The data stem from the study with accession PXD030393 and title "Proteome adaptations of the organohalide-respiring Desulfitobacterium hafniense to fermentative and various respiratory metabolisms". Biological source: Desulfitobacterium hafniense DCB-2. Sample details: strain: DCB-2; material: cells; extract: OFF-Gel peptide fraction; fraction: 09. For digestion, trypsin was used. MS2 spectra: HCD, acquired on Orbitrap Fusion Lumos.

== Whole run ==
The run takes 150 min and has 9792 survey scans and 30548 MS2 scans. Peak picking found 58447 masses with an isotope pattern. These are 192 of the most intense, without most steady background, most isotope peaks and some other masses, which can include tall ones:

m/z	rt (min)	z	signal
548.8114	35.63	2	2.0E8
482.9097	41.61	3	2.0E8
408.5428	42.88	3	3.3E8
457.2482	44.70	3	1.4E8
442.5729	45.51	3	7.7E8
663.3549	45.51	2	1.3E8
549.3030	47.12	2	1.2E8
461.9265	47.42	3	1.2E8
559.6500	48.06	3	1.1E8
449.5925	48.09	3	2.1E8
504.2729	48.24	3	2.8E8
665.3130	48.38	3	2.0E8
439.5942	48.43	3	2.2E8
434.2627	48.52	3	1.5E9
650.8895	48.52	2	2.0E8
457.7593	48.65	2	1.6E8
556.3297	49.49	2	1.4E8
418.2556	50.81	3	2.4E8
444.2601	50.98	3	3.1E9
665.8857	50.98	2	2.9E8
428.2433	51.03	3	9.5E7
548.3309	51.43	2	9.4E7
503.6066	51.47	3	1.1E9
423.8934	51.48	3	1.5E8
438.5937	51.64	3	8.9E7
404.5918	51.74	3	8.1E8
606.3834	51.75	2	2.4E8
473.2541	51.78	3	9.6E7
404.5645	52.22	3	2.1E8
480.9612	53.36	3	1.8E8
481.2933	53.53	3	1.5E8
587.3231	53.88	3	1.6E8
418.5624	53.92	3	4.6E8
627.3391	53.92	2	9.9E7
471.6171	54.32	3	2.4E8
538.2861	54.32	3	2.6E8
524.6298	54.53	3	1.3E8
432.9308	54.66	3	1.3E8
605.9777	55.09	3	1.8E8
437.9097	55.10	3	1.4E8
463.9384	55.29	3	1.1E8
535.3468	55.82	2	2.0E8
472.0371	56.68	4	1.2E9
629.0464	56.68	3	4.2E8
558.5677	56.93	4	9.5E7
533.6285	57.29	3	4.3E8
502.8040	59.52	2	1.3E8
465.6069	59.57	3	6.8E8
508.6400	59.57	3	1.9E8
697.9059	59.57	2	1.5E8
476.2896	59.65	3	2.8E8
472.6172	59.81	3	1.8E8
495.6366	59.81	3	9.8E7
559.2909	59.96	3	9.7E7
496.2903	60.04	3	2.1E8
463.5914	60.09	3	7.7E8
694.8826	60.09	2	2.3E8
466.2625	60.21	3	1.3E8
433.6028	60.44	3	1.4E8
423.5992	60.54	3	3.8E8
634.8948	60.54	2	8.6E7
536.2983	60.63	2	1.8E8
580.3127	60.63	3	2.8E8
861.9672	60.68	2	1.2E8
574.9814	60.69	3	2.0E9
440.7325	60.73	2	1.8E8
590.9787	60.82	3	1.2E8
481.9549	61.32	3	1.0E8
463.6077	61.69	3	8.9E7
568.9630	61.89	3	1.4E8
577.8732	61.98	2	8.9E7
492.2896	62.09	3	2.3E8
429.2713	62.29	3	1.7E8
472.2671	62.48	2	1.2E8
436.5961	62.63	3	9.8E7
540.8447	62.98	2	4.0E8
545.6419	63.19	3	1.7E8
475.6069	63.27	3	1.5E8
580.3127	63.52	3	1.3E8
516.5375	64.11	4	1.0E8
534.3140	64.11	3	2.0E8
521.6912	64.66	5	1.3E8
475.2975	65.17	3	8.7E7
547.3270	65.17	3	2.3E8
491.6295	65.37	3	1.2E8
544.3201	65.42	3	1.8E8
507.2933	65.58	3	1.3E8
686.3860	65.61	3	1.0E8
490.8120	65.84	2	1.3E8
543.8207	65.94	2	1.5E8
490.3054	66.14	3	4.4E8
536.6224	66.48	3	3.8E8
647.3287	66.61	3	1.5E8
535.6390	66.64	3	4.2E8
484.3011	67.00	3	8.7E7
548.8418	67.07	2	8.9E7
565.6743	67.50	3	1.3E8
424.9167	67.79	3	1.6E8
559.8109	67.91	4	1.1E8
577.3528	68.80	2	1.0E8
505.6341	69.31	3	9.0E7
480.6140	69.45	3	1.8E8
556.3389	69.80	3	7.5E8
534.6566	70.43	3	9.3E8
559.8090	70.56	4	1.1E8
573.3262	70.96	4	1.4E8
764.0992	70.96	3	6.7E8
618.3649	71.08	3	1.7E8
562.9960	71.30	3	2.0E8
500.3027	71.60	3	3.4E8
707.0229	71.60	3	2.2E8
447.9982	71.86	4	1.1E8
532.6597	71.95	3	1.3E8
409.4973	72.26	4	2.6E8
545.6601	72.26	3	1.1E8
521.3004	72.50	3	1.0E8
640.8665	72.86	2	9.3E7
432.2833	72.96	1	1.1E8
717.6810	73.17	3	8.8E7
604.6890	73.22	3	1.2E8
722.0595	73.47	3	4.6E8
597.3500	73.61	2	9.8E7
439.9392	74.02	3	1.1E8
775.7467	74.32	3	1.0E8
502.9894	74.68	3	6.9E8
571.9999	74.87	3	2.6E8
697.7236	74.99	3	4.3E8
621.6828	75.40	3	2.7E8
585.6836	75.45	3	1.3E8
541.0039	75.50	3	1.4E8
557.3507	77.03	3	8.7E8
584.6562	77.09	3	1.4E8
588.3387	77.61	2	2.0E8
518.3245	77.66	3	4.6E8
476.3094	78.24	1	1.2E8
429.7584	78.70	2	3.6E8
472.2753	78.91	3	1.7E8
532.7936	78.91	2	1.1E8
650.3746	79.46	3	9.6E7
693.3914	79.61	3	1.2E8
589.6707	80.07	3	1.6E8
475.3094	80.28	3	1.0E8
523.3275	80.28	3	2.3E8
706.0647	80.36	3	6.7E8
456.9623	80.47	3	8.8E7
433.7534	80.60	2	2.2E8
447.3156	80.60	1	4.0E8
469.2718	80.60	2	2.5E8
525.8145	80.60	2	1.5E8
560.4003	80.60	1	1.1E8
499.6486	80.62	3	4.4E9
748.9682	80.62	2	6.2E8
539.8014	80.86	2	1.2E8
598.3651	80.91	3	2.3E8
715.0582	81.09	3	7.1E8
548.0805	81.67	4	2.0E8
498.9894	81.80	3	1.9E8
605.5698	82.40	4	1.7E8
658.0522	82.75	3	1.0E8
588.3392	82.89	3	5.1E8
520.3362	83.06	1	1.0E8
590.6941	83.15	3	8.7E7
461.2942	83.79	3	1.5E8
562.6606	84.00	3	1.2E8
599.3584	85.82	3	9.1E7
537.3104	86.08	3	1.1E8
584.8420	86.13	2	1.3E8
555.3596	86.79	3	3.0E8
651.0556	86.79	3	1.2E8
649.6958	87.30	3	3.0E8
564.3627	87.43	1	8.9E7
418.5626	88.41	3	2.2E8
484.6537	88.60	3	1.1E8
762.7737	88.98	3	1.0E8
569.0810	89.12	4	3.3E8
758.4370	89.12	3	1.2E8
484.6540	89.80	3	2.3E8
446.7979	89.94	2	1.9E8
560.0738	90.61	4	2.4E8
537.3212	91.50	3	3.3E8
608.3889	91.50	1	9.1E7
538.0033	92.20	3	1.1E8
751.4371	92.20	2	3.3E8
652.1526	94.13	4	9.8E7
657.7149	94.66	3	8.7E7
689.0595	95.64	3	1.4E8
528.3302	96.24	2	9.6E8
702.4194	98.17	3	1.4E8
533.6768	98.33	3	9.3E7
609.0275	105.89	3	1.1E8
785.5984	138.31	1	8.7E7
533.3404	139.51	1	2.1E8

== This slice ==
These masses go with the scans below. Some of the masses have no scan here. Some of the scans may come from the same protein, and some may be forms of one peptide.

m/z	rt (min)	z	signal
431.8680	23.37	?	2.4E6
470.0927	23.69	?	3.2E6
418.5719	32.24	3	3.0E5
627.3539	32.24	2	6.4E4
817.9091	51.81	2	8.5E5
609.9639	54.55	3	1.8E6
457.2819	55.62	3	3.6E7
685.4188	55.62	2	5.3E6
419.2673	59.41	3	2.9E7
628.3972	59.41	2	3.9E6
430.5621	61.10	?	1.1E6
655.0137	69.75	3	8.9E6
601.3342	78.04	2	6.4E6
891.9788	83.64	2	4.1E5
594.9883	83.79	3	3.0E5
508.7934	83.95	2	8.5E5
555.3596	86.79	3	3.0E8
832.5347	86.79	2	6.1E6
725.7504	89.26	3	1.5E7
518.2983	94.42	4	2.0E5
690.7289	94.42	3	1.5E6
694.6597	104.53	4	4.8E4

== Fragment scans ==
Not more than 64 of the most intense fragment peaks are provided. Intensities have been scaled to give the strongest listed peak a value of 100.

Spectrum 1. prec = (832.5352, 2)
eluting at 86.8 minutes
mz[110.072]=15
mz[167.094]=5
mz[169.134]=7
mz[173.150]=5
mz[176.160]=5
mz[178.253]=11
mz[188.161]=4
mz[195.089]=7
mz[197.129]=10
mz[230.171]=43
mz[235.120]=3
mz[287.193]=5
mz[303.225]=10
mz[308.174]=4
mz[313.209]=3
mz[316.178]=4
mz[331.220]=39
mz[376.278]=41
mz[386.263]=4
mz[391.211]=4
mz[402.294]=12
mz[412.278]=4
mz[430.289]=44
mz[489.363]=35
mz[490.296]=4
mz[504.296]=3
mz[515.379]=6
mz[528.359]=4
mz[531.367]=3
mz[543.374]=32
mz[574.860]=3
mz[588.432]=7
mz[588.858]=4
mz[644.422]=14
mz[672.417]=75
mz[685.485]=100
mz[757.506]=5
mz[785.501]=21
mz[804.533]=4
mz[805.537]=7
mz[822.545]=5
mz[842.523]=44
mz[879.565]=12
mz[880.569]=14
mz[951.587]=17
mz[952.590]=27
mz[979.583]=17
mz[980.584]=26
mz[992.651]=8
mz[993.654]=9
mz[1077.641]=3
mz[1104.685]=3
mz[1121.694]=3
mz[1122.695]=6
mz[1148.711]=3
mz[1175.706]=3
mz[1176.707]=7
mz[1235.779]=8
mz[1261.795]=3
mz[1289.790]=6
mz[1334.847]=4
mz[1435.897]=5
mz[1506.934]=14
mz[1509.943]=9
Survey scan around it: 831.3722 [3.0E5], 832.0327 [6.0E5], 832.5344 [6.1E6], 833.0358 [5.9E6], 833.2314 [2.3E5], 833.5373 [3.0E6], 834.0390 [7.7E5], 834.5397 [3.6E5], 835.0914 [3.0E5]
Best match: (tmt)-TVLEIGHPVIK(tmt) (prob. 99%)
Interpreted peaks:
376.278  y(1)
489.363  y(2)
588.432  y(3)
685.485  y(4)
822.545  y(5)
879.565  y(6)
992.651  y(7)
1121.694  y(8)
331.220  b(1)
430.289  b(2)
543.374  b(3)
672.417  b(4)
785.501  b(5)
842.523  b(6)
979.583  b(7)
490.296  b(7)(2+)
1175.706  b(9)
412.278  b(2)-18
303.225  a(1)
402.294  a(2)
515.379  a(3)
644.422  a(4)
757.506  a(5)
951.587  a(7)
167.094  int(GH-28)
169.134  int(PV-28)
195.089  int(GH)
197.129  int(PV)
235.120  int(HP)
308.174  int(IGH)
391.211  int(GHPV)
110.072  Imm-H
230.171  tag ion
993.654  y(7) iso1

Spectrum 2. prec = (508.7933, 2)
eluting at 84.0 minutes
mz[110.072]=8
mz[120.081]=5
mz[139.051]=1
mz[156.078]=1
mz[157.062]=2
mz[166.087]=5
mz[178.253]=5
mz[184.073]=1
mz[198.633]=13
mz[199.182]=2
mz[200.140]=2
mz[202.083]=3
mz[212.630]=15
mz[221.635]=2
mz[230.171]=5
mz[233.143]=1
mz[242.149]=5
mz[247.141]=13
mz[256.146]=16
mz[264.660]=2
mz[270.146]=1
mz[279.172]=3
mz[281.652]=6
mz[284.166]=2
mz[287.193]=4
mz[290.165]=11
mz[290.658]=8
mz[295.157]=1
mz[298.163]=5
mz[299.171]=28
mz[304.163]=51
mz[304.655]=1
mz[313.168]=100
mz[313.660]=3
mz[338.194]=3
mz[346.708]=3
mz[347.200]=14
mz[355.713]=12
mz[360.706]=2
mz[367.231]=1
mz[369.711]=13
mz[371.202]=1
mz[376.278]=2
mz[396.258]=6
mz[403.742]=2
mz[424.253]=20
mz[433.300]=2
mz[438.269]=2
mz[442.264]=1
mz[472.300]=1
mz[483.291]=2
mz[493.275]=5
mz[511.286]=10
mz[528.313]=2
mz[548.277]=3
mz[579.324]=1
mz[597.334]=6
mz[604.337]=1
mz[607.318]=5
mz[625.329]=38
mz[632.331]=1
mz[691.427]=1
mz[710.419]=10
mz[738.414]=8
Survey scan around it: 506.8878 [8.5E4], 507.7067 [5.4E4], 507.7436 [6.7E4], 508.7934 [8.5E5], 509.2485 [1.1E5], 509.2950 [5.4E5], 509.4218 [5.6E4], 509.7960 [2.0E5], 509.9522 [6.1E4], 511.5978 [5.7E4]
Best match: (tmt)-GHSNLLF (prob. 98%)
Interpreted peaks:
166.087  y(1)
279.172  y(2)
287.193  b(1)
424.253  b(2)
511.286  b(3)
625.329  b(4)
313.168  b(4)(2+)
738.414  b(5)
369.711  b(5)(2+)
493.275  b(3)-18
607.318  b(4)-18
304.163  b(4)-18(2+)
304.655  b(4)-17(2+)
360.706  b(5)-18(2+)
396.258  a(2)
483.291  a(3)
597.334  a(4)
710.419  a(5)
184.073  int(SN-18)
202.083  int(SN)
110.072  Imm-H
120.081  Imm-F
230.171  tag ion

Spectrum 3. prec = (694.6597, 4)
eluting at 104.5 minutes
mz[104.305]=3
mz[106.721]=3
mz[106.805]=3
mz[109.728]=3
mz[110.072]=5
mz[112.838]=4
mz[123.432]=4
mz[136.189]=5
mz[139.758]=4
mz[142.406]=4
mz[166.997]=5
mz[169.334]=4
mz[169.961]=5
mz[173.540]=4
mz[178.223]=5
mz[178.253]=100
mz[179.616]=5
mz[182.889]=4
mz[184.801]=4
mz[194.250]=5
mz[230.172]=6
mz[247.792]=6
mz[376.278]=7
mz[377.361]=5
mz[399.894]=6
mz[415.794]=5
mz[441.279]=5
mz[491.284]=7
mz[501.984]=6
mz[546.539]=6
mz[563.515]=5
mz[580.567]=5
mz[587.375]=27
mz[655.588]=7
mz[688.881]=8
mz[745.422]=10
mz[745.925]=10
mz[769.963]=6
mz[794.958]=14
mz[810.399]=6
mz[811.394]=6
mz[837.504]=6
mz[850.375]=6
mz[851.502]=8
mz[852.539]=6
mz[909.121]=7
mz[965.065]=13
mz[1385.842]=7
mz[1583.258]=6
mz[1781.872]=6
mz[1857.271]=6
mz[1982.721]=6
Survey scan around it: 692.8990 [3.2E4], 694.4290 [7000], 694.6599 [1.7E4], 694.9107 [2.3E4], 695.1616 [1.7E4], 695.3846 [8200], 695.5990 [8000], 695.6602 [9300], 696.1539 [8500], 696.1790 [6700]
Best match: (tmt)-AEHQDIRPLSIVILNLM(ox)PNK(tmt) (prob. 90%)
Interpreted peaks:
376.278  y(1)
587.375  y(3)
810.399  b(5)
688.881  b(10)(2+)
745.422  b(11)(2+)
794.958  b(12)(2+)
851.502  b(13)(2+)
965.065  b(15)(2+)
110.072  Imm-H
230.172  tag ion
745.925  b(11)(2+) iso1

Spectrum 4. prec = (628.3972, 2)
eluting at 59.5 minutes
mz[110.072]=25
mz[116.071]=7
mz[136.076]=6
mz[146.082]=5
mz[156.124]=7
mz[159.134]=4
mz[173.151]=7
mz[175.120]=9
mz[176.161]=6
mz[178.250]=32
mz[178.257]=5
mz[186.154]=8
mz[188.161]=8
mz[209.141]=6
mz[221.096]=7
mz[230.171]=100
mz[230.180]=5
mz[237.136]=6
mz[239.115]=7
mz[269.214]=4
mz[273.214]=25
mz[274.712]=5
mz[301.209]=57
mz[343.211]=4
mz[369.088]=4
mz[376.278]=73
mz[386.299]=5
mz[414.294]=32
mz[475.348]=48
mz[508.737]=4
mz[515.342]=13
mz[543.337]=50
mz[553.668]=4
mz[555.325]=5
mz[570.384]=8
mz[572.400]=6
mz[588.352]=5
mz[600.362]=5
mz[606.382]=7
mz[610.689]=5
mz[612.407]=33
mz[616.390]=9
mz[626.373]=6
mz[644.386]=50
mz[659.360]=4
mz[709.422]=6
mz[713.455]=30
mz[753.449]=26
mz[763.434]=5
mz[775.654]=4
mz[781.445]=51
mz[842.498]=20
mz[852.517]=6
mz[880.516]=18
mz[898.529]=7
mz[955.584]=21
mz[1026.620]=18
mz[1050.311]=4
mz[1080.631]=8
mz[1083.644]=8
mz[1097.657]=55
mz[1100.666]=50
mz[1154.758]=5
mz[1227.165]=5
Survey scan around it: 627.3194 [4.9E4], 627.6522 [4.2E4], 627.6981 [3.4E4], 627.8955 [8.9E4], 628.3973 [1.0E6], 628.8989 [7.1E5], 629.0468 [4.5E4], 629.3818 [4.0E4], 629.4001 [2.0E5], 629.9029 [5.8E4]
Best match: (tmt)-ALETHVK(tmt) (prob. 99%)
Interpreted peaks:
376.278  y(1)
475.348  y(2)
612.407  y(3)
713.455  y(4)
842.498  y(5)
955.584  y(6)
301.209  b(1)
414.294  b(2)
543.337  b(3)
644.386  b(4)
781.445  b(5)
880.516  b(6)
626.373  b(4)-18
763.434  b(5)-18
273.214  a(1)
386.299  a(2)
515.342  a(3)
616.390  a(4)
753.449  a(5)
852.517  a(6)
209.141  int(HV-28)
237.136  int(HV)
239.115  int(TH)
110.072  Imm-H
230.171  tag ion

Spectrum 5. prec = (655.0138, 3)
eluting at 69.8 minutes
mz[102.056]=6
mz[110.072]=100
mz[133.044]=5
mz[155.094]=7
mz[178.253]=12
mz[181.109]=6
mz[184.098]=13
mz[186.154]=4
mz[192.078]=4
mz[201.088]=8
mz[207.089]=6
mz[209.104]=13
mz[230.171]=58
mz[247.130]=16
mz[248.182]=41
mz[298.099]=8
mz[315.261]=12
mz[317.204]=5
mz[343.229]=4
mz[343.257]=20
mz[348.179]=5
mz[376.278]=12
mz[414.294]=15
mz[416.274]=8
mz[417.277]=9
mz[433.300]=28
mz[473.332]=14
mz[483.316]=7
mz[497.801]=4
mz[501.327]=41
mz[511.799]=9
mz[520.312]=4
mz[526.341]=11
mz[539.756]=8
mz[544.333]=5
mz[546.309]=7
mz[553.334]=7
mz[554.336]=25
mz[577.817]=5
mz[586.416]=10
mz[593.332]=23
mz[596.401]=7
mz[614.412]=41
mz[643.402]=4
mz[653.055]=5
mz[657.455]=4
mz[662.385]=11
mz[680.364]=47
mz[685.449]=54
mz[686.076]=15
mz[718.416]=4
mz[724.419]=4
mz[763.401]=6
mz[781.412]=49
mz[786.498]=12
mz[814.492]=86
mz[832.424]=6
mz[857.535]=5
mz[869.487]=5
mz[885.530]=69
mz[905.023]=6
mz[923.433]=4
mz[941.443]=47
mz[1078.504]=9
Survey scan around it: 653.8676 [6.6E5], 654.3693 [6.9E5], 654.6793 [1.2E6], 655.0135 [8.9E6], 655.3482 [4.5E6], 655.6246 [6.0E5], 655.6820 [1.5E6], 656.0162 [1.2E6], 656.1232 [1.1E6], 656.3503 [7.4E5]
Best match: (tmt)-IASIAEAHC(cam)TSC(cam)GK(tmt) (prob. 99%)
Interpreted peaks:
376.278  y(1)
433.300  y(2)
593.332  y(3)
680.364  y(4)
781.412  y(5)
941.443  y(6)
1078.504  y(7)
539.756  y(7)(2+)
343.257  b(1)
414.294  b(2)
501.327  b(3)
614.412  b(4)
685.449  b(5)
814.492  b(6)
885.530  b(7)
511.799  b(8)(2+)
416.274  y(2)-17
763.401  y(5)-18
923.433  y(6)-18
483.316  b(3)-18
596.401  b(4)-18
315.261  a(1)
473.332  a(3)
586.416  a(4)
657.455  a(5)
786.498  a(6)
857.535  a(7)
181.109  int(AH-28)
201.088  int(AE)
209.104  int(AH)
298.099  int(HC(cam))
102.056  Imm-E
110.072  Imm-H
133.044  Imm-C(cam)
230.171  tag ion

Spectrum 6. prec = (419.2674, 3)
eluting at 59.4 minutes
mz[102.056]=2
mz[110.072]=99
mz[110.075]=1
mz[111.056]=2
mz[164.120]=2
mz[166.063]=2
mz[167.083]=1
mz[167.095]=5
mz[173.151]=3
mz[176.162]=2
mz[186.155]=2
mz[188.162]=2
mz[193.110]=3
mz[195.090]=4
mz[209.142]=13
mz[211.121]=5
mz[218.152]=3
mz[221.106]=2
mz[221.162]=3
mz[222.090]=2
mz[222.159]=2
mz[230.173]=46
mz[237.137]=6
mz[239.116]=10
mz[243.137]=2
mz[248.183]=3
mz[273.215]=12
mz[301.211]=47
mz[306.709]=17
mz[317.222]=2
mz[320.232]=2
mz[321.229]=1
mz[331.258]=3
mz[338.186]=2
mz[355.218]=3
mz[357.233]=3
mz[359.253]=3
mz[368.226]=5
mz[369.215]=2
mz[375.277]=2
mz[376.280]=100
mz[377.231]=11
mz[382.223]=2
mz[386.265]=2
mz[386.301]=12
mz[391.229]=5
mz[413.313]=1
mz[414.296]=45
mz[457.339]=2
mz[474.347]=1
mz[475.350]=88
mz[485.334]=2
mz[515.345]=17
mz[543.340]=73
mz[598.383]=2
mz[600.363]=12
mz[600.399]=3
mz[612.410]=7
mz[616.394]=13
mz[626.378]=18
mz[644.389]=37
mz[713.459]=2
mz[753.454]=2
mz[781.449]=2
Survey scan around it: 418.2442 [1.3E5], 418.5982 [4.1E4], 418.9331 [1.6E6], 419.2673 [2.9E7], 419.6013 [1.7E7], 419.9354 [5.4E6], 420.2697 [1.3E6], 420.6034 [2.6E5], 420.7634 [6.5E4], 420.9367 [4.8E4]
Same neutral mass as scan 4, in a different charge state and at about the same time. Recurring here: scan 4's b(2), b(3), b(4), b(5), y(1), y(2), y(3) and y(4).
Best match: (tmt)-ALETHVK(tmt) (prob. 99%)
Interpreted peaks:
376.280  y(1)
475.350  y(2)
612.410  y(3)
306.709  y(3)(2+)
713.459  y(4)
357.233  y(4)(2+)
301.211  b(1)
414.296  b(2)
543.340  b(3)
644.389  b(4)
781.449  b(5)
391.229  b(5)(2+)
359.253  y(1)-17
457.339  y(2)-18
626.378  b(4)-18
382.223  b(5)-18(2+)
273.215  a(1)
386.301  a(2)
515.345  a(3)
616.394  a(4)
753.454  a(5)
209.142  int(HV-28)
211.121  int(TH-28)
221.106  int(TH-18)
237.137  int(HV)
239.116  int(TH)
243.137  int(LE)
338.186  int(THV)
102.056  Imm-E
110.072  Imm-H
230.173  tag ion

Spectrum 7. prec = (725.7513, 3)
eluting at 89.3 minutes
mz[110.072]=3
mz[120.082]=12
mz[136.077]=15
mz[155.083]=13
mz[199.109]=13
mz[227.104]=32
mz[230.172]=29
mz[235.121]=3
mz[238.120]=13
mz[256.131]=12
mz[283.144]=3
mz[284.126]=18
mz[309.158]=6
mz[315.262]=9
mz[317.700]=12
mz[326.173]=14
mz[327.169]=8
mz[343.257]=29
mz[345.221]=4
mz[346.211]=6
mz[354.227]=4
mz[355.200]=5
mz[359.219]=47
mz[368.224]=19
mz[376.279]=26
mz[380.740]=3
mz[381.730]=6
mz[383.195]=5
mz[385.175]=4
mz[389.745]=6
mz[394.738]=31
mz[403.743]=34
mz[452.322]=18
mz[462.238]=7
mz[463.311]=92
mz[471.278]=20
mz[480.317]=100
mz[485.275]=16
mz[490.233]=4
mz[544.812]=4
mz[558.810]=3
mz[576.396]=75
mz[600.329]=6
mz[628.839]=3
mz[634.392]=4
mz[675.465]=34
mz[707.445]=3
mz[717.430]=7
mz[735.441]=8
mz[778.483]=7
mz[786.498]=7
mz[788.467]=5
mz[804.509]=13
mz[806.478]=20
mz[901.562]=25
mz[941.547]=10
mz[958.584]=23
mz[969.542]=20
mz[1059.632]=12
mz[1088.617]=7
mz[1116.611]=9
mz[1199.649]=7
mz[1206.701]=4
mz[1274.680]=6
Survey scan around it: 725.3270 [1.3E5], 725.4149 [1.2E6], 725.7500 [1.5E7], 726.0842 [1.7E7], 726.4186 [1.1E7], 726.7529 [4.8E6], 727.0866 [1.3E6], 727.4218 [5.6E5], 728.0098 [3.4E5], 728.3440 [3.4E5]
Best match: (tmt)-LHPGTAYFTGPEVISK(tmt) (prob. 99%)
Interpreted peaks:
376.279  y(1)
463.311  y(2)
576.396  y(3)
675.465  y(4)
804.509  y(5)
901.562  y(6)
958.584  y(7)
1059.632  y(8)
1206.701  y(9)
343.257  b(1)
480.317  b(2)
634.392  b(4)
317.700  b(4)(2+)
735.441  b(5)
368.224  b(5)(2+)
806.478  b(6)
403.743  b(6)(2+)
969.542  b(7)
485.275  b(7)(2+)
1116.611  b(8)
558.810  b(8)(2+)
1274.680  b(10)
786.498  y(5)-18
471.278  y(7)-17(2+)
717.430  b(5)-18
359.219  b(5)-18(2+)
788.467  b(6)-18
394.738  b(6)-18(2+)
1199.649  b(9)-18
600.329  b(9)-18(2+)
628.839  b(10)-18(2+)
315.262  a(1)
452.322  a(2)
707.445  a(5)
778.483  a(6)
941.547  a(7)
1088.617  a(8)
155.083  int(PG)
199.109  int(PE-28)
227.104  int(PE)
235.121  int(HP)
238.120  int(PGT-18)
256.131  int(PGT)
284.126  int(GPE)
326.173  int(PEV)
327.169  int(PGTA)
383.195  int(GPEV)
385.175  int(TGPE)
490.233  int(PGTAY)
110.072  Imm-H
120.082  Imm-F
136.077  Imm-Y
230.172  tag ion

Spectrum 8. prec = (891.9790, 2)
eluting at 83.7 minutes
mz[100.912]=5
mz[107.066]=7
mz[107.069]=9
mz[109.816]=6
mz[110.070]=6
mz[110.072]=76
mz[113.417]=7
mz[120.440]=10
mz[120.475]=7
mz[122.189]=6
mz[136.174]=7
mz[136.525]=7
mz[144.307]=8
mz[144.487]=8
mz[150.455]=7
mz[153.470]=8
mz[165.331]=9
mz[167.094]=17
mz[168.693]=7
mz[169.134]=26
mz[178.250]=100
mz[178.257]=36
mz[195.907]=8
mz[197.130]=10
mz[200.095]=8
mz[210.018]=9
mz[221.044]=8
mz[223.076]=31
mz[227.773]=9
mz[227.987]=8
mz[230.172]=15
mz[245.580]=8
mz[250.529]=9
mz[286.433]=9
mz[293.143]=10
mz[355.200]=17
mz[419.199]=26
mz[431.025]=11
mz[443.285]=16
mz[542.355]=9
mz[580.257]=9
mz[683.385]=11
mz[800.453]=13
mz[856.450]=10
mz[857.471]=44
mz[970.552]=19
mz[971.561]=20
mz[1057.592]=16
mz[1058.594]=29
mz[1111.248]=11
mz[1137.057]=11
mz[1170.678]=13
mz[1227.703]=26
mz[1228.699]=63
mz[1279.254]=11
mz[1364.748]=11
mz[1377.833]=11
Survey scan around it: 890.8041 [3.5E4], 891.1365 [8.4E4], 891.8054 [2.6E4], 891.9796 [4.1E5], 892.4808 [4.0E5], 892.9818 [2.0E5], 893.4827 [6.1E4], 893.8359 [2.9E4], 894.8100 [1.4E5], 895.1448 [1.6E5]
Best match: (tmt)-VNVNGSGISLGHPVGM(ox) (prob. 85%) or (tmt)-VNVNGSGISLGHP(ox)VGM (prob. 10%)
These differ only in where the modification sits.
Interpreted peaks, assuming the first:
223.076  y(2)
419.199  y(4)
443.285  b(2)
542.355  b(3)
800.453  b(6)
857.471  b(7)
970.552  b(8)
1057.592  b(9)
1170.678  b(10)
1227.703  b(11)
1364.748  b(12)
355.200  y(4)-64
110.072  Imm-H
230.172  tag ion
971.561  b(8) iso1

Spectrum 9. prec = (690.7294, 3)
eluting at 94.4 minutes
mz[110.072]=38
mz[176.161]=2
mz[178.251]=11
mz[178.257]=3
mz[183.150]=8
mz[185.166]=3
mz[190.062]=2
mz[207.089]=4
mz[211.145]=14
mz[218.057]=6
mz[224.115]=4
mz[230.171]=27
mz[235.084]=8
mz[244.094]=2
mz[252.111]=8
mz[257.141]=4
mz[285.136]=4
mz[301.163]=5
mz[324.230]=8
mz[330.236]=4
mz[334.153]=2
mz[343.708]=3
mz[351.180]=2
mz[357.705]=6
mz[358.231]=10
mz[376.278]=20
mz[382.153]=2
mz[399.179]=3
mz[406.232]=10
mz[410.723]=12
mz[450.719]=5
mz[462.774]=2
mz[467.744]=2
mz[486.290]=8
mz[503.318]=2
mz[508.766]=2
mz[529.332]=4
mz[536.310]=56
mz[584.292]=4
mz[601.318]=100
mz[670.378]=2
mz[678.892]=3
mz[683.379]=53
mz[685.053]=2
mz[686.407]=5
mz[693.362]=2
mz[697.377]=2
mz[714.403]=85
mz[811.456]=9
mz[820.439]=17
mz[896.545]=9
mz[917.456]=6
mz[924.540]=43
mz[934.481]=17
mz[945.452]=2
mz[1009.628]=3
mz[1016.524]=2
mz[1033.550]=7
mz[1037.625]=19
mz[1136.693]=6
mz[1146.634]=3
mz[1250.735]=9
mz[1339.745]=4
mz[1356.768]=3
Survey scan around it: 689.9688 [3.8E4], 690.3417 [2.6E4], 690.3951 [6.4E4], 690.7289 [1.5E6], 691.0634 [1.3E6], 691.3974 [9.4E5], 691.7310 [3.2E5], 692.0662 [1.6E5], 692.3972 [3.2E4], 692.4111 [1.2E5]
Best match: (tmt)-QQDIPLLVNHFC(cam)K(tmt) (prob. 99%)
Interpreted peaks:
376.278  y(1)
536.310  y(2)
683.379  y(3)
820.439  y(4)
410.723  y(4)(2+)
934.481  y(5)
467.744  y(5)(2+)
1033.550  y(6)
1146.634  y(7)
1356.768  y(9)
678.892  y(9)(2+)
358.231  b(1)
486.290  b(2)
601.318  b(3)
714.403  b(4)
811.456  b(5)
924.540  b(6)
1037.625  b(7)
1136.693  b(8)
1250.735  b(9)
917.456  y(5)-17
1016.524  y(6)-17
508.766  y(6)-17(2+)
1339.745  y(9)-17
670.378  y(9)-17(2+)
584.292  b(3)-17
697.377  b(4)-17
330.236  a(1)
686.407  a(4)
896.545  a(6)
1009.628  a(7)
685.053  precursor-17(3+)
183.150  int(IP-28)
211.145  int(IP)
224.115  int(NH-28)
244.094  int(QD)
252.111  int(NH)
257.141  int(HF-28)
285.136  int(HF)
324.230  int(IPL)
351.180  int(VNH)
399.179  int(NHF)
110.072  Imm-H
230.171  tag ion

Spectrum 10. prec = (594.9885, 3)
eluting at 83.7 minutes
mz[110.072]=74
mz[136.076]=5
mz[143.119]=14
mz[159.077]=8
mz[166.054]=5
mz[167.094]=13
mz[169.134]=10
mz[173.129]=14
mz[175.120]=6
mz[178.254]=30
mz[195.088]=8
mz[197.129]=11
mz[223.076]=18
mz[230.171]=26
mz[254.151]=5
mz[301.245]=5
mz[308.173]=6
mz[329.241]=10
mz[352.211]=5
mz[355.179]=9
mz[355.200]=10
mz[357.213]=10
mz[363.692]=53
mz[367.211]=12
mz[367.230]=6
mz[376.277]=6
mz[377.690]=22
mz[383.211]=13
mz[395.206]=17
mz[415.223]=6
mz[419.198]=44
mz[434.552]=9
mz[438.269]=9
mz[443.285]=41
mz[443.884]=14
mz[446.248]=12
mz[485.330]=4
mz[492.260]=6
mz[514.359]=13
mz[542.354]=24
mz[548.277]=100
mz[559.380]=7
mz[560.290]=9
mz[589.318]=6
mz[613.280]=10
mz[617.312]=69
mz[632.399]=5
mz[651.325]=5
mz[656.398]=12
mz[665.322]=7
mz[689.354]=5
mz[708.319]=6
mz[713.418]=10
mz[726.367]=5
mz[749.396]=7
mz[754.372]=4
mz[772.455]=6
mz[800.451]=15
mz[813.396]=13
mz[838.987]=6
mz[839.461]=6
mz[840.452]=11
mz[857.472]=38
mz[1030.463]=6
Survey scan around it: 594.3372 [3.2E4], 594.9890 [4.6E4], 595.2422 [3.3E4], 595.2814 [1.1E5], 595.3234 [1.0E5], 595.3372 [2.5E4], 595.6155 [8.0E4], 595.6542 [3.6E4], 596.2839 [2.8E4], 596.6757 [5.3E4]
The same neutral mass as scan 8, at another charge and at about the same time. Recurring here: that scan's b(2), b(3), b(6), b(7), y(2) and y(4).
Best match: (tmt)-VNVNGSGISLGHPVGM(ox) (prob. 99%)
Interpreted peaks:
166.054  y(1)
223.076  y(2)
419.198  y(4)
613.280  y(6)
726.367  y(7)
813.396  y(8)
492.260  y(10)(2+)
329.241  b(1)
443.285  b(2)
542.354  b(3)
656.398  b(4)
713.418  b(5)
800.451  b(6)
857.472  b(7)
159.077  y(2)-64
355.200  y(4)-64
749.396  y(8)-64
839.461  b(7)-18
840.452  b(7)-17
301.245  a(1)
514.359  a(3)
772.455  a(6)
254.151  int(PVG)
308.173  int(LGH)
395.206  int(SLGH)
110.072  Imm-H
230.171  tag ion

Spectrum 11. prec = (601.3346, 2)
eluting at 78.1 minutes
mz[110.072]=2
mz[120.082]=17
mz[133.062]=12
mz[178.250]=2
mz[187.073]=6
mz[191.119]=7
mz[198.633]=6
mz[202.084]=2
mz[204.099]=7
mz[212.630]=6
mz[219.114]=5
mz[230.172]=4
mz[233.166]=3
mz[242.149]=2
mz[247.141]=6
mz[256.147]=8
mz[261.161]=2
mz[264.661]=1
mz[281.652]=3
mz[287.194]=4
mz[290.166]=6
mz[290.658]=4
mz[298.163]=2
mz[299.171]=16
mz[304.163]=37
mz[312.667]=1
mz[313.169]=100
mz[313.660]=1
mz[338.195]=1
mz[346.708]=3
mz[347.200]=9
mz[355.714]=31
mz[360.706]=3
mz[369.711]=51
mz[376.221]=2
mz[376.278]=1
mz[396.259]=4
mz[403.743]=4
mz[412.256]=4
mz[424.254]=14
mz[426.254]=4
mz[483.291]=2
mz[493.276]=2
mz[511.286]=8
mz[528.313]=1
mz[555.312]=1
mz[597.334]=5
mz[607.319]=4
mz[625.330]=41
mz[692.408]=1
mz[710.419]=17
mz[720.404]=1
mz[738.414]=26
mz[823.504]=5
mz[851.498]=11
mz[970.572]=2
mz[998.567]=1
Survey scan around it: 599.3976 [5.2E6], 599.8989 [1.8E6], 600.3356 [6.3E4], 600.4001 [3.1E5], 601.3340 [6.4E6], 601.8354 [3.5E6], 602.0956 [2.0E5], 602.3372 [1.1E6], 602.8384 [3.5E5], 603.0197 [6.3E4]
Relative to scan 2, the neutral mass is about 185.08 Da heavier. The peaks in common include scan 2's b(1), b(2), b(3), b(4), b(4)(2+), b(5) and b(5)(2+).
Best match: (tmt)-GHSNLLFAN (prob. 99%)
Interpreted peaks:
133.062  y(1)
204.099  y(2)
287.194  b(1)
424.254  b(2)
511.286  b(3)
625.330  b(4)
313.169  b(4)(2+)
738.414  b(5)
369.711  b(5)(2+)
851.498  b(6)
426.254  b(6)(2+)
998.567  b(7)
187.073  y(2)-17
493.276  b(3)-18
607.319  b(4)-18
304.163  b(4)-18(2+)
720.404  b(5)-18
360.706  b(5)-18(2+)
396.259  a(2)
483.291  a(3)
597.334  a(4)
710.419  a(5)
823.504  a(6)
970.572  a(7)
191.119  int(FA-28)
202.084  int(SN)
219.114  int(FA)
233.166  int(LF-28)
261.161  int(LF)
110.072  Imm-H
120.082  Imm-F
230.172  tag ion

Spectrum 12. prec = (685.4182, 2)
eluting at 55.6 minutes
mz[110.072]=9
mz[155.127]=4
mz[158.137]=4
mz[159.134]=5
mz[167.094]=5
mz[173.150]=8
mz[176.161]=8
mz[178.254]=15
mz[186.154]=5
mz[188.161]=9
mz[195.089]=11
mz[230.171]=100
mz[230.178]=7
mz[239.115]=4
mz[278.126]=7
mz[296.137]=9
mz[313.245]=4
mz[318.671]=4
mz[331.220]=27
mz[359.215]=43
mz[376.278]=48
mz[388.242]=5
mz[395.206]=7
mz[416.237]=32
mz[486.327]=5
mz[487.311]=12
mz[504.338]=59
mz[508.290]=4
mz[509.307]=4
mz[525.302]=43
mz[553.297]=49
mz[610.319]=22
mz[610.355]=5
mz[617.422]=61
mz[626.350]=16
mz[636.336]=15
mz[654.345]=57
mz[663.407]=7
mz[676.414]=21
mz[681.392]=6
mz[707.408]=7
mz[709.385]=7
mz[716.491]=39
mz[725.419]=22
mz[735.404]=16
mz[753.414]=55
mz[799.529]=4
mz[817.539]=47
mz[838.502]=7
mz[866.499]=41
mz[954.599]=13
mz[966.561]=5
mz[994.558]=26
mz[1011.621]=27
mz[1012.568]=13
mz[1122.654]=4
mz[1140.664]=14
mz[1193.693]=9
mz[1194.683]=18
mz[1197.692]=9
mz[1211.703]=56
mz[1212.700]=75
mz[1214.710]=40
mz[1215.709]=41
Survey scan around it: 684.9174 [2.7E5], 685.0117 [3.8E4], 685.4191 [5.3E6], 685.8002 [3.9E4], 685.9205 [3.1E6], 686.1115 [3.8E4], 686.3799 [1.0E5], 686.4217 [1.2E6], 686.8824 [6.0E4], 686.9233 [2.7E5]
Best match: (tmt)-EGHTVIQK(tmt) (prob. 99%)
Interpreted peaks:
376.278  y(1)
504.338  y(2)
617.422  y(3)
716.491  y(4)
817.539  y(5)
954.599  y(6)
1011.621  y(7)
359.215  b(1)
416.237  b(2)
553.297  b(3)
654.345  b(4)
753.414  b(5)
866.499  b(6)
994.558  b(7)
486.327  y(2)-18
487.311  y(2)-17
799.529  y(5)-18
636.336  b(4)-18
318.671  b(4)-18(2+)
735.404  b(5)-18
331.220  a(1)
388.242  a(2)
525.302  a(3)
626.350  a(4)
725.419  a(5)
838.502  a(6)
966.561  a(7)
676.414  precursor-18(2+)
167.094  int(GH-28)
195.089  int(GH)
239.115  int(HT)
278.126  int(GHT-18)
296.137  int(GHT)
395.206  int(GHTV)
110.072  Imm-H
230.171  tag ion

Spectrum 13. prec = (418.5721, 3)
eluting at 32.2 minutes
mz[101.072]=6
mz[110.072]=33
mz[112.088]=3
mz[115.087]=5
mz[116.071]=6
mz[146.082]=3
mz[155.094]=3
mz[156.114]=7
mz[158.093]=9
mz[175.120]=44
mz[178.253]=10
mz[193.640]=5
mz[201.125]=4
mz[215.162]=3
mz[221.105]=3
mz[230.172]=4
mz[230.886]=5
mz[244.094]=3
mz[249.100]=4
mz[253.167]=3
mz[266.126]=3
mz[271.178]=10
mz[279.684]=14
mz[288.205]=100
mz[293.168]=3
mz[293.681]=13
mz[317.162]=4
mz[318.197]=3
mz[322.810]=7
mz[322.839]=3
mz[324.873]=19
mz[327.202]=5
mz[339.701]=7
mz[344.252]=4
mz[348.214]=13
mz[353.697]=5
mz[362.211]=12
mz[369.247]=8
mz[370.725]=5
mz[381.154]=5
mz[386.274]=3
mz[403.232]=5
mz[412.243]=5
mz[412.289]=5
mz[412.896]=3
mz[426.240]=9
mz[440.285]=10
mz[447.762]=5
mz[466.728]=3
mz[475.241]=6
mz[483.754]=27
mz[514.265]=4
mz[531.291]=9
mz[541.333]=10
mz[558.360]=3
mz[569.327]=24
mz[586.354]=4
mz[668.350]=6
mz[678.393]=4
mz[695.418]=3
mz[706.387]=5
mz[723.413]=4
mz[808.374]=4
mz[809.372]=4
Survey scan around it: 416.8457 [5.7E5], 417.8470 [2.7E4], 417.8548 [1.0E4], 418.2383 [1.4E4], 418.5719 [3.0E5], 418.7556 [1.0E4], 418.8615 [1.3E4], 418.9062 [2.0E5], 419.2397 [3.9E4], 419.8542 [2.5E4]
Best match: (tmt)-RAEHQDIR (prob. 99%)
Interpreted peaks:
175.120  y(1)
288.205  y(2)
403.232  y(3)
531.291  y(4)
668.350  y(5)
386.274  b(1)
193.640  b(1)(2+)
586.354  b(3)
293.681  b(3)(2+)
723.413  b(4)
362.211  b(4)(2+)
426.240  b(5)(2+)
483.754  b(6)(2+)
158.093  y(1)-17
271.178  y(2)-17
514.265  y(4)-17
440.285  b(2)-17
569.327  b(3)-17
706.387  b(4)-17
353.697  b(4)-17(2+)
475.241  b(6)-17(2+)
558.360  a(3)
695.418  a(4)
412.896  precursor-17(3+)
244.094  int(QD)
266.126  int(HQ)
381.154  int(HQD)
101.072  Imm-Q
110.072  Imm-H
112.088  Imm-R-17
230.172  tag ion

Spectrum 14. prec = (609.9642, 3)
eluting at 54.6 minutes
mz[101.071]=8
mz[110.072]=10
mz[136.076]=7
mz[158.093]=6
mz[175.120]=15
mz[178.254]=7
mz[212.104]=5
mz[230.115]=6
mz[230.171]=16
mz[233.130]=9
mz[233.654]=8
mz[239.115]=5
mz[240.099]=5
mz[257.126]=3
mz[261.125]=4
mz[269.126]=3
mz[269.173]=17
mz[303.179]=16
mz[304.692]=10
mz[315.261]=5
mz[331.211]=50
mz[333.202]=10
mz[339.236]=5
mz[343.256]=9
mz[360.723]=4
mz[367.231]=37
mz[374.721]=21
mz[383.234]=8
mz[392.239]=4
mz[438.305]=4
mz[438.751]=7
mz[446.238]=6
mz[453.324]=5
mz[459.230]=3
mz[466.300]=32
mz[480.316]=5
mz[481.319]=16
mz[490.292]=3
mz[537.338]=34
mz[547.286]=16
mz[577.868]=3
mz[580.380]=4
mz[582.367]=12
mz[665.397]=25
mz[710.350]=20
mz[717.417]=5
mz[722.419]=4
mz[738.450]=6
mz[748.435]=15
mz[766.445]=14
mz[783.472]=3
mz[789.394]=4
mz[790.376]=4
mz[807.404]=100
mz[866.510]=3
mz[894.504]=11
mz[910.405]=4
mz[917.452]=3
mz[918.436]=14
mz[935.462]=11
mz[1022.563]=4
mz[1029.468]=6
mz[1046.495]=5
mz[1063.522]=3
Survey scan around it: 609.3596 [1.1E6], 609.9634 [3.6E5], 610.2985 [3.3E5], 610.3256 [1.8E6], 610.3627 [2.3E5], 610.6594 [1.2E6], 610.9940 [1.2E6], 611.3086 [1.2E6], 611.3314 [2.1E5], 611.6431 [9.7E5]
Best match: (tmt)-LM(ox)YQHSQGYGDQR (prob. 90%)
Interpreted peaks:
175.120  y(1)
303.179  y(2)
910.405  y(8)
343.256  b(1)
490.292  b(2)
158.093  y(1)-17
717.417  b(4)-64
315.261  a(1)
101.071  Imm-Q
110.072  Imm-H
136.076  Imm-Y
230.171  tag ion

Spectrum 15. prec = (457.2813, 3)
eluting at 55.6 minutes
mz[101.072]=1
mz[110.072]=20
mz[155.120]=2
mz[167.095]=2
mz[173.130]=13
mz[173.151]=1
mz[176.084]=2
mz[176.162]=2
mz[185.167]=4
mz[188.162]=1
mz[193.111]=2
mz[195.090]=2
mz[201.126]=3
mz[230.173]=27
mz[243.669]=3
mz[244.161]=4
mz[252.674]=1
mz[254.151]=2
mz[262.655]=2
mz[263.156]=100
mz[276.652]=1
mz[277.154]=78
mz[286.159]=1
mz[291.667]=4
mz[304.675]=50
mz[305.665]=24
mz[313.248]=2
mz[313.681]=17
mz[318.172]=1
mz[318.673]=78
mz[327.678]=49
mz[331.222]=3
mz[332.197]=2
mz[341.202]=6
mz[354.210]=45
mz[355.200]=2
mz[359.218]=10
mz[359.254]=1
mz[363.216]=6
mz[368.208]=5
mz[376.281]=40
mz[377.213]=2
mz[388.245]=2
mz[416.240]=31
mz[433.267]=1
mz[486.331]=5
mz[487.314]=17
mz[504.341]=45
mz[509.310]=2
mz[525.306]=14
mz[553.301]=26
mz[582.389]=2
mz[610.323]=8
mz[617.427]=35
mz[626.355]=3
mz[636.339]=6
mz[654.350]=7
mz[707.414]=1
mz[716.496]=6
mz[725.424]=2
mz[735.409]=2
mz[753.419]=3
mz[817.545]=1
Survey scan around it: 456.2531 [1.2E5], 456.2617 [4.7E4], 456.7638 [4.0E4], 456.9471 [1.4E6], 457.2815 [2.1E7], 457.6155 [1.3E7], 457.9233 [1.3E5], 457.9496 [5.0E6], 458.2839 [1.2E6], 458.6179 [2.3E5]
The same neutral mass as scan 12, in a different charge state and at about the same time. Recurring here: that scan's b(3), b(4), b(5), y(1), y(2), y(3), y(4) and y(5).
Best match: (tmt)-EGHTVIQK(tmt) (prob. 99%)
Interpreted peaks:
376.281  y(1)
504.341  y(2)
252.674  y(2)(2+)
617.427  y(3)
716.496  y(4)
817.545  y(5)
359.218  b(1)
416.240  b(2)
553.301  b(3)
277.154  b(3)(2+)
654.350  b(4)
327.678  b(4)(2+)
753.419  b(5)
377.213  b(5)(2+)
359.254  y(1)-17
486.331  y(2)-18
487.314  y(2)-17
244.161  y(2)-17(2+)
636.339  b(4)-18
318.673  b(4)-18(2+)
735.409  b(5)-18
368.208  b(5)-18(2+)
331.222  a(1)
388.245  a(2)
525.306  a(3)
626.355  a(4)
725.424  a(5)
167.095  int(GH-28)
173.130  int(TV-28)
195.090  int(GH)
201.126  int(TV)
101.072  Imm-Q
110.072  Imm-H
230.173  tag ion

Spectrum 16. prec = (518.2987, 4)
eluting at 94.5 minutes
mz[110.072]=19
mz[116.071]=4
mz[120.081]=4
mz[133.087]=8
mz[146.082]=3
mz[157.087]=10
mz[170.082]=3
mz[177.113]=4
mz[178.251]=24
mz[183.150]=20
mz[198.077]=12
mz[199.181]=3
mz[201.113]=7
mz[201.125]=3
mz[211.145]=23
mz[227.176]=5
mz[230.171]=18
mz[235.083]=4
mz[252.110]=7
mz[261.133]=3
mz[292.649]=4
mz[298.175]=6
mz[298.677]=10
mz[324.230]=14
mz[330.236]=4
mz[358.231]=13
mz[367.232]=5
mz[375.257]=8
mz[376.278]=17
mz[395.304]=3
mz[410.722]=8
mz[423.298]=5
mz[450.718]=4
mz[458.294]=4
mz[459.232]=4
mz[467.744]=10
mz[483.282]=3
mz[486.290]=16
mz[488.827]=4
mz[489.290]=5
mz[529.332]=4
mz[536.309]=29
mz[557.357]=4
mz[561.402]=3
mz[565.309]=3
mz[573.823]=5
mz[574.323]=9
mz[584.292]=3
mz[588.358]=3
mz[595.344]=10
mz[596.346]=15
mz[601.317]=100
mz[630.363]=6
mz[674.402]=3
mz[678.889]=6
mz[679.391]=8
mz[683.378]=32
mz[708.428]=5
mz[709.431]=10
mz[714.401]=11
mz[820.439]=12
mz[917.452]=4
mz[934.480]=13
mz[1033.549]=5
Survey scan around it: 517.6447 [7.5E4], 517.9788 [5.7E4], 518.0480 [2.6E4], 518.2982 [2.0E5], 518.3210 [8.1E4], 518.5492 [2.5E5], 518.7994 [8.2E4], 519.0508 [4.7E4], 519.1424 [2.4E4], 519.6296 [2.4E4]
Same neutral mass as scan 9, at another charge and at about the same time. The peaks in common include scan 9's y(2), y(3), y(4), y(4)(2+), y(5), y(5)(2+), y(6) and y(9)(2+).
Best match: (tmt)-QQDIPLLVNHFC(cam)K(tmt) (prob. 99%)
Interpreted peaks:
376.278  y(1)
536.309  y(2)
683.378  y(3)
820.439  y(4)
410.722  y(4)(2+)
934.480  y(5)
467.744  y(5)(2+)
1033.549  y(6)
573.823  y(7)(2+)
630.363  y(8)(2+)
678.889  y(9)(2+)
358.231  b(1)
486.290  b(2)
601.317  b(3)
714.401  b(4)
917.452  y(5)-17
459.232  y(5)-17(2+)
565.309  y(7)-17(2+)
584.292  b(3)-17
330.236  a(1)
458.294  a(2)
183.150  int(IP-28)
199.181  int(LL-28)
211.145  int(IP)
227.176  int(LL)
252.110  int(NH)
324.230  int(IPL)
423.298  int(PLLV)
674.402  int(PLLVNH)
110.072  Imm-H
120.081  Imm-F
230.171  tag ion
679.391  y(9)(2+) iso1

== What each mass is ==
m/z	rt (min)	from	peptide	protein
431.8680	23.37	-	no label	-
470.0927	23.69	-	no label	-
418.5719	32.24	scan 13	(tmt)-RAEHQDIR	metAA
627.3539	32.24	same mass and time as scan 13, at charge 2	(tmt)-RAEHQDIR	metAA
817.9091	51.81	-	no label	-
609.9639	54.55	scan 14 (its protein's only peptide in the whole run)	(tmt)-LM(ox)YQHSQGYGDQR	Urocanate reductase (B8FUZ4) (rests on one peptide)
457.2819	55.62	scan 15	(tmt)-EGHTVIQK(tmt)	Methylated DNA-protein cysteine methyltransferase (B8FTB7)
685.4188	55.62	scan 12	(tmt)-EGHTVIQK(tmt)	Methylated DNA-protein cysteine methyltransferase (B8FTB7)
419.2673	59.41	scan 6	(tmt)-ALETHVK(tmt)	Hydrogenase large subunit domain protein (B8FYG9)
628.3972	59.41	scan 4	(tmt)-ALETHVK(tmt)	Hydrogenase large subunit domain protein (B8FYG9)
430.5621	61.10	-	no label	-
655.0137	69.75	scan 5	(tmt)-IASIAEAHC(cam)TSC(cam)GK(tmt)	Hydrogenase large subunit domain protein (B8FYG9)
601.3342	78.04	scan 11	(tmt)-GHSNLLFAN	metAA
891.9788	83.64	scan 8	(tmt)-VNVNGSGISLGHPVGM(ox) (site uncertain)	Acetyl-CoA acetyltransferase (B8FQA2)
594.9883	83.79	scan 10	(tmt)-VNVNGSGISLGHPVGM(ox)	Acetyl-CoA acetyltransferase (B8FQA2)
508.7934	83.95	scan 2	(tmt)-GHSNLLF	metAA
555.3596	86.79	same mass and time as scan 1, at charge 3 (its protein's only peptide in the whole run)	(tmt)-TVLEIGHPVIK(tmt)	UspA domain protein (B8G1S8) (rests on one peptide)
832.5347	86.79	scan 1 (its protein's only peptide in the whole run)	(tmt)-TVLEIGHPVIK(tmt)	UspA domain protein (B8G1S8) (rests on one peptide)
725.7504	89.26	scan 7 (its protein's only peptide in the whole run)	(tmt)-LHPGTAYFTGPEVISK(tmt)	GCN5-related N-acetyltransferase (B8G1H7) (rests on one peptide)
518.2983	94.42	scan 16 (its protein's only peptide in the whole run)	(tmt)-QQDIPLLVNHFC(cam)K(tmt)	Stage 0 sporulation protein A homolog (B8FZI3) (rests on one peptide)
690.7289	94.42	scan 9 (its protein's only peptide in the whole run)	(tmt)-QQDIPLLVNHFC(cam)K(tmt)	Stage 0 sporulation protein A homolog (B8FZI3) (rests on one peptide)
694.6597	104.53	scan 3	(tmt)-AEHQDIRPLSIVILNLM(ox)PNK(tmt)	metAA

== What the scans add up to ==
- Scans 2, 3, 11 and 13: 4 peptides of Homoserine O-acetyltransferase (metAA, B8FWT4). These scans cover residues 27-47 and 279-287 of its 307 residues.
- Scans 4, 5 and 6: 2 peptides of Hydrogenase large subunit domain protein (Dhaf_0996, B8FYG9). These scans cover residues 162-175 and 404-410 of its 454 residues.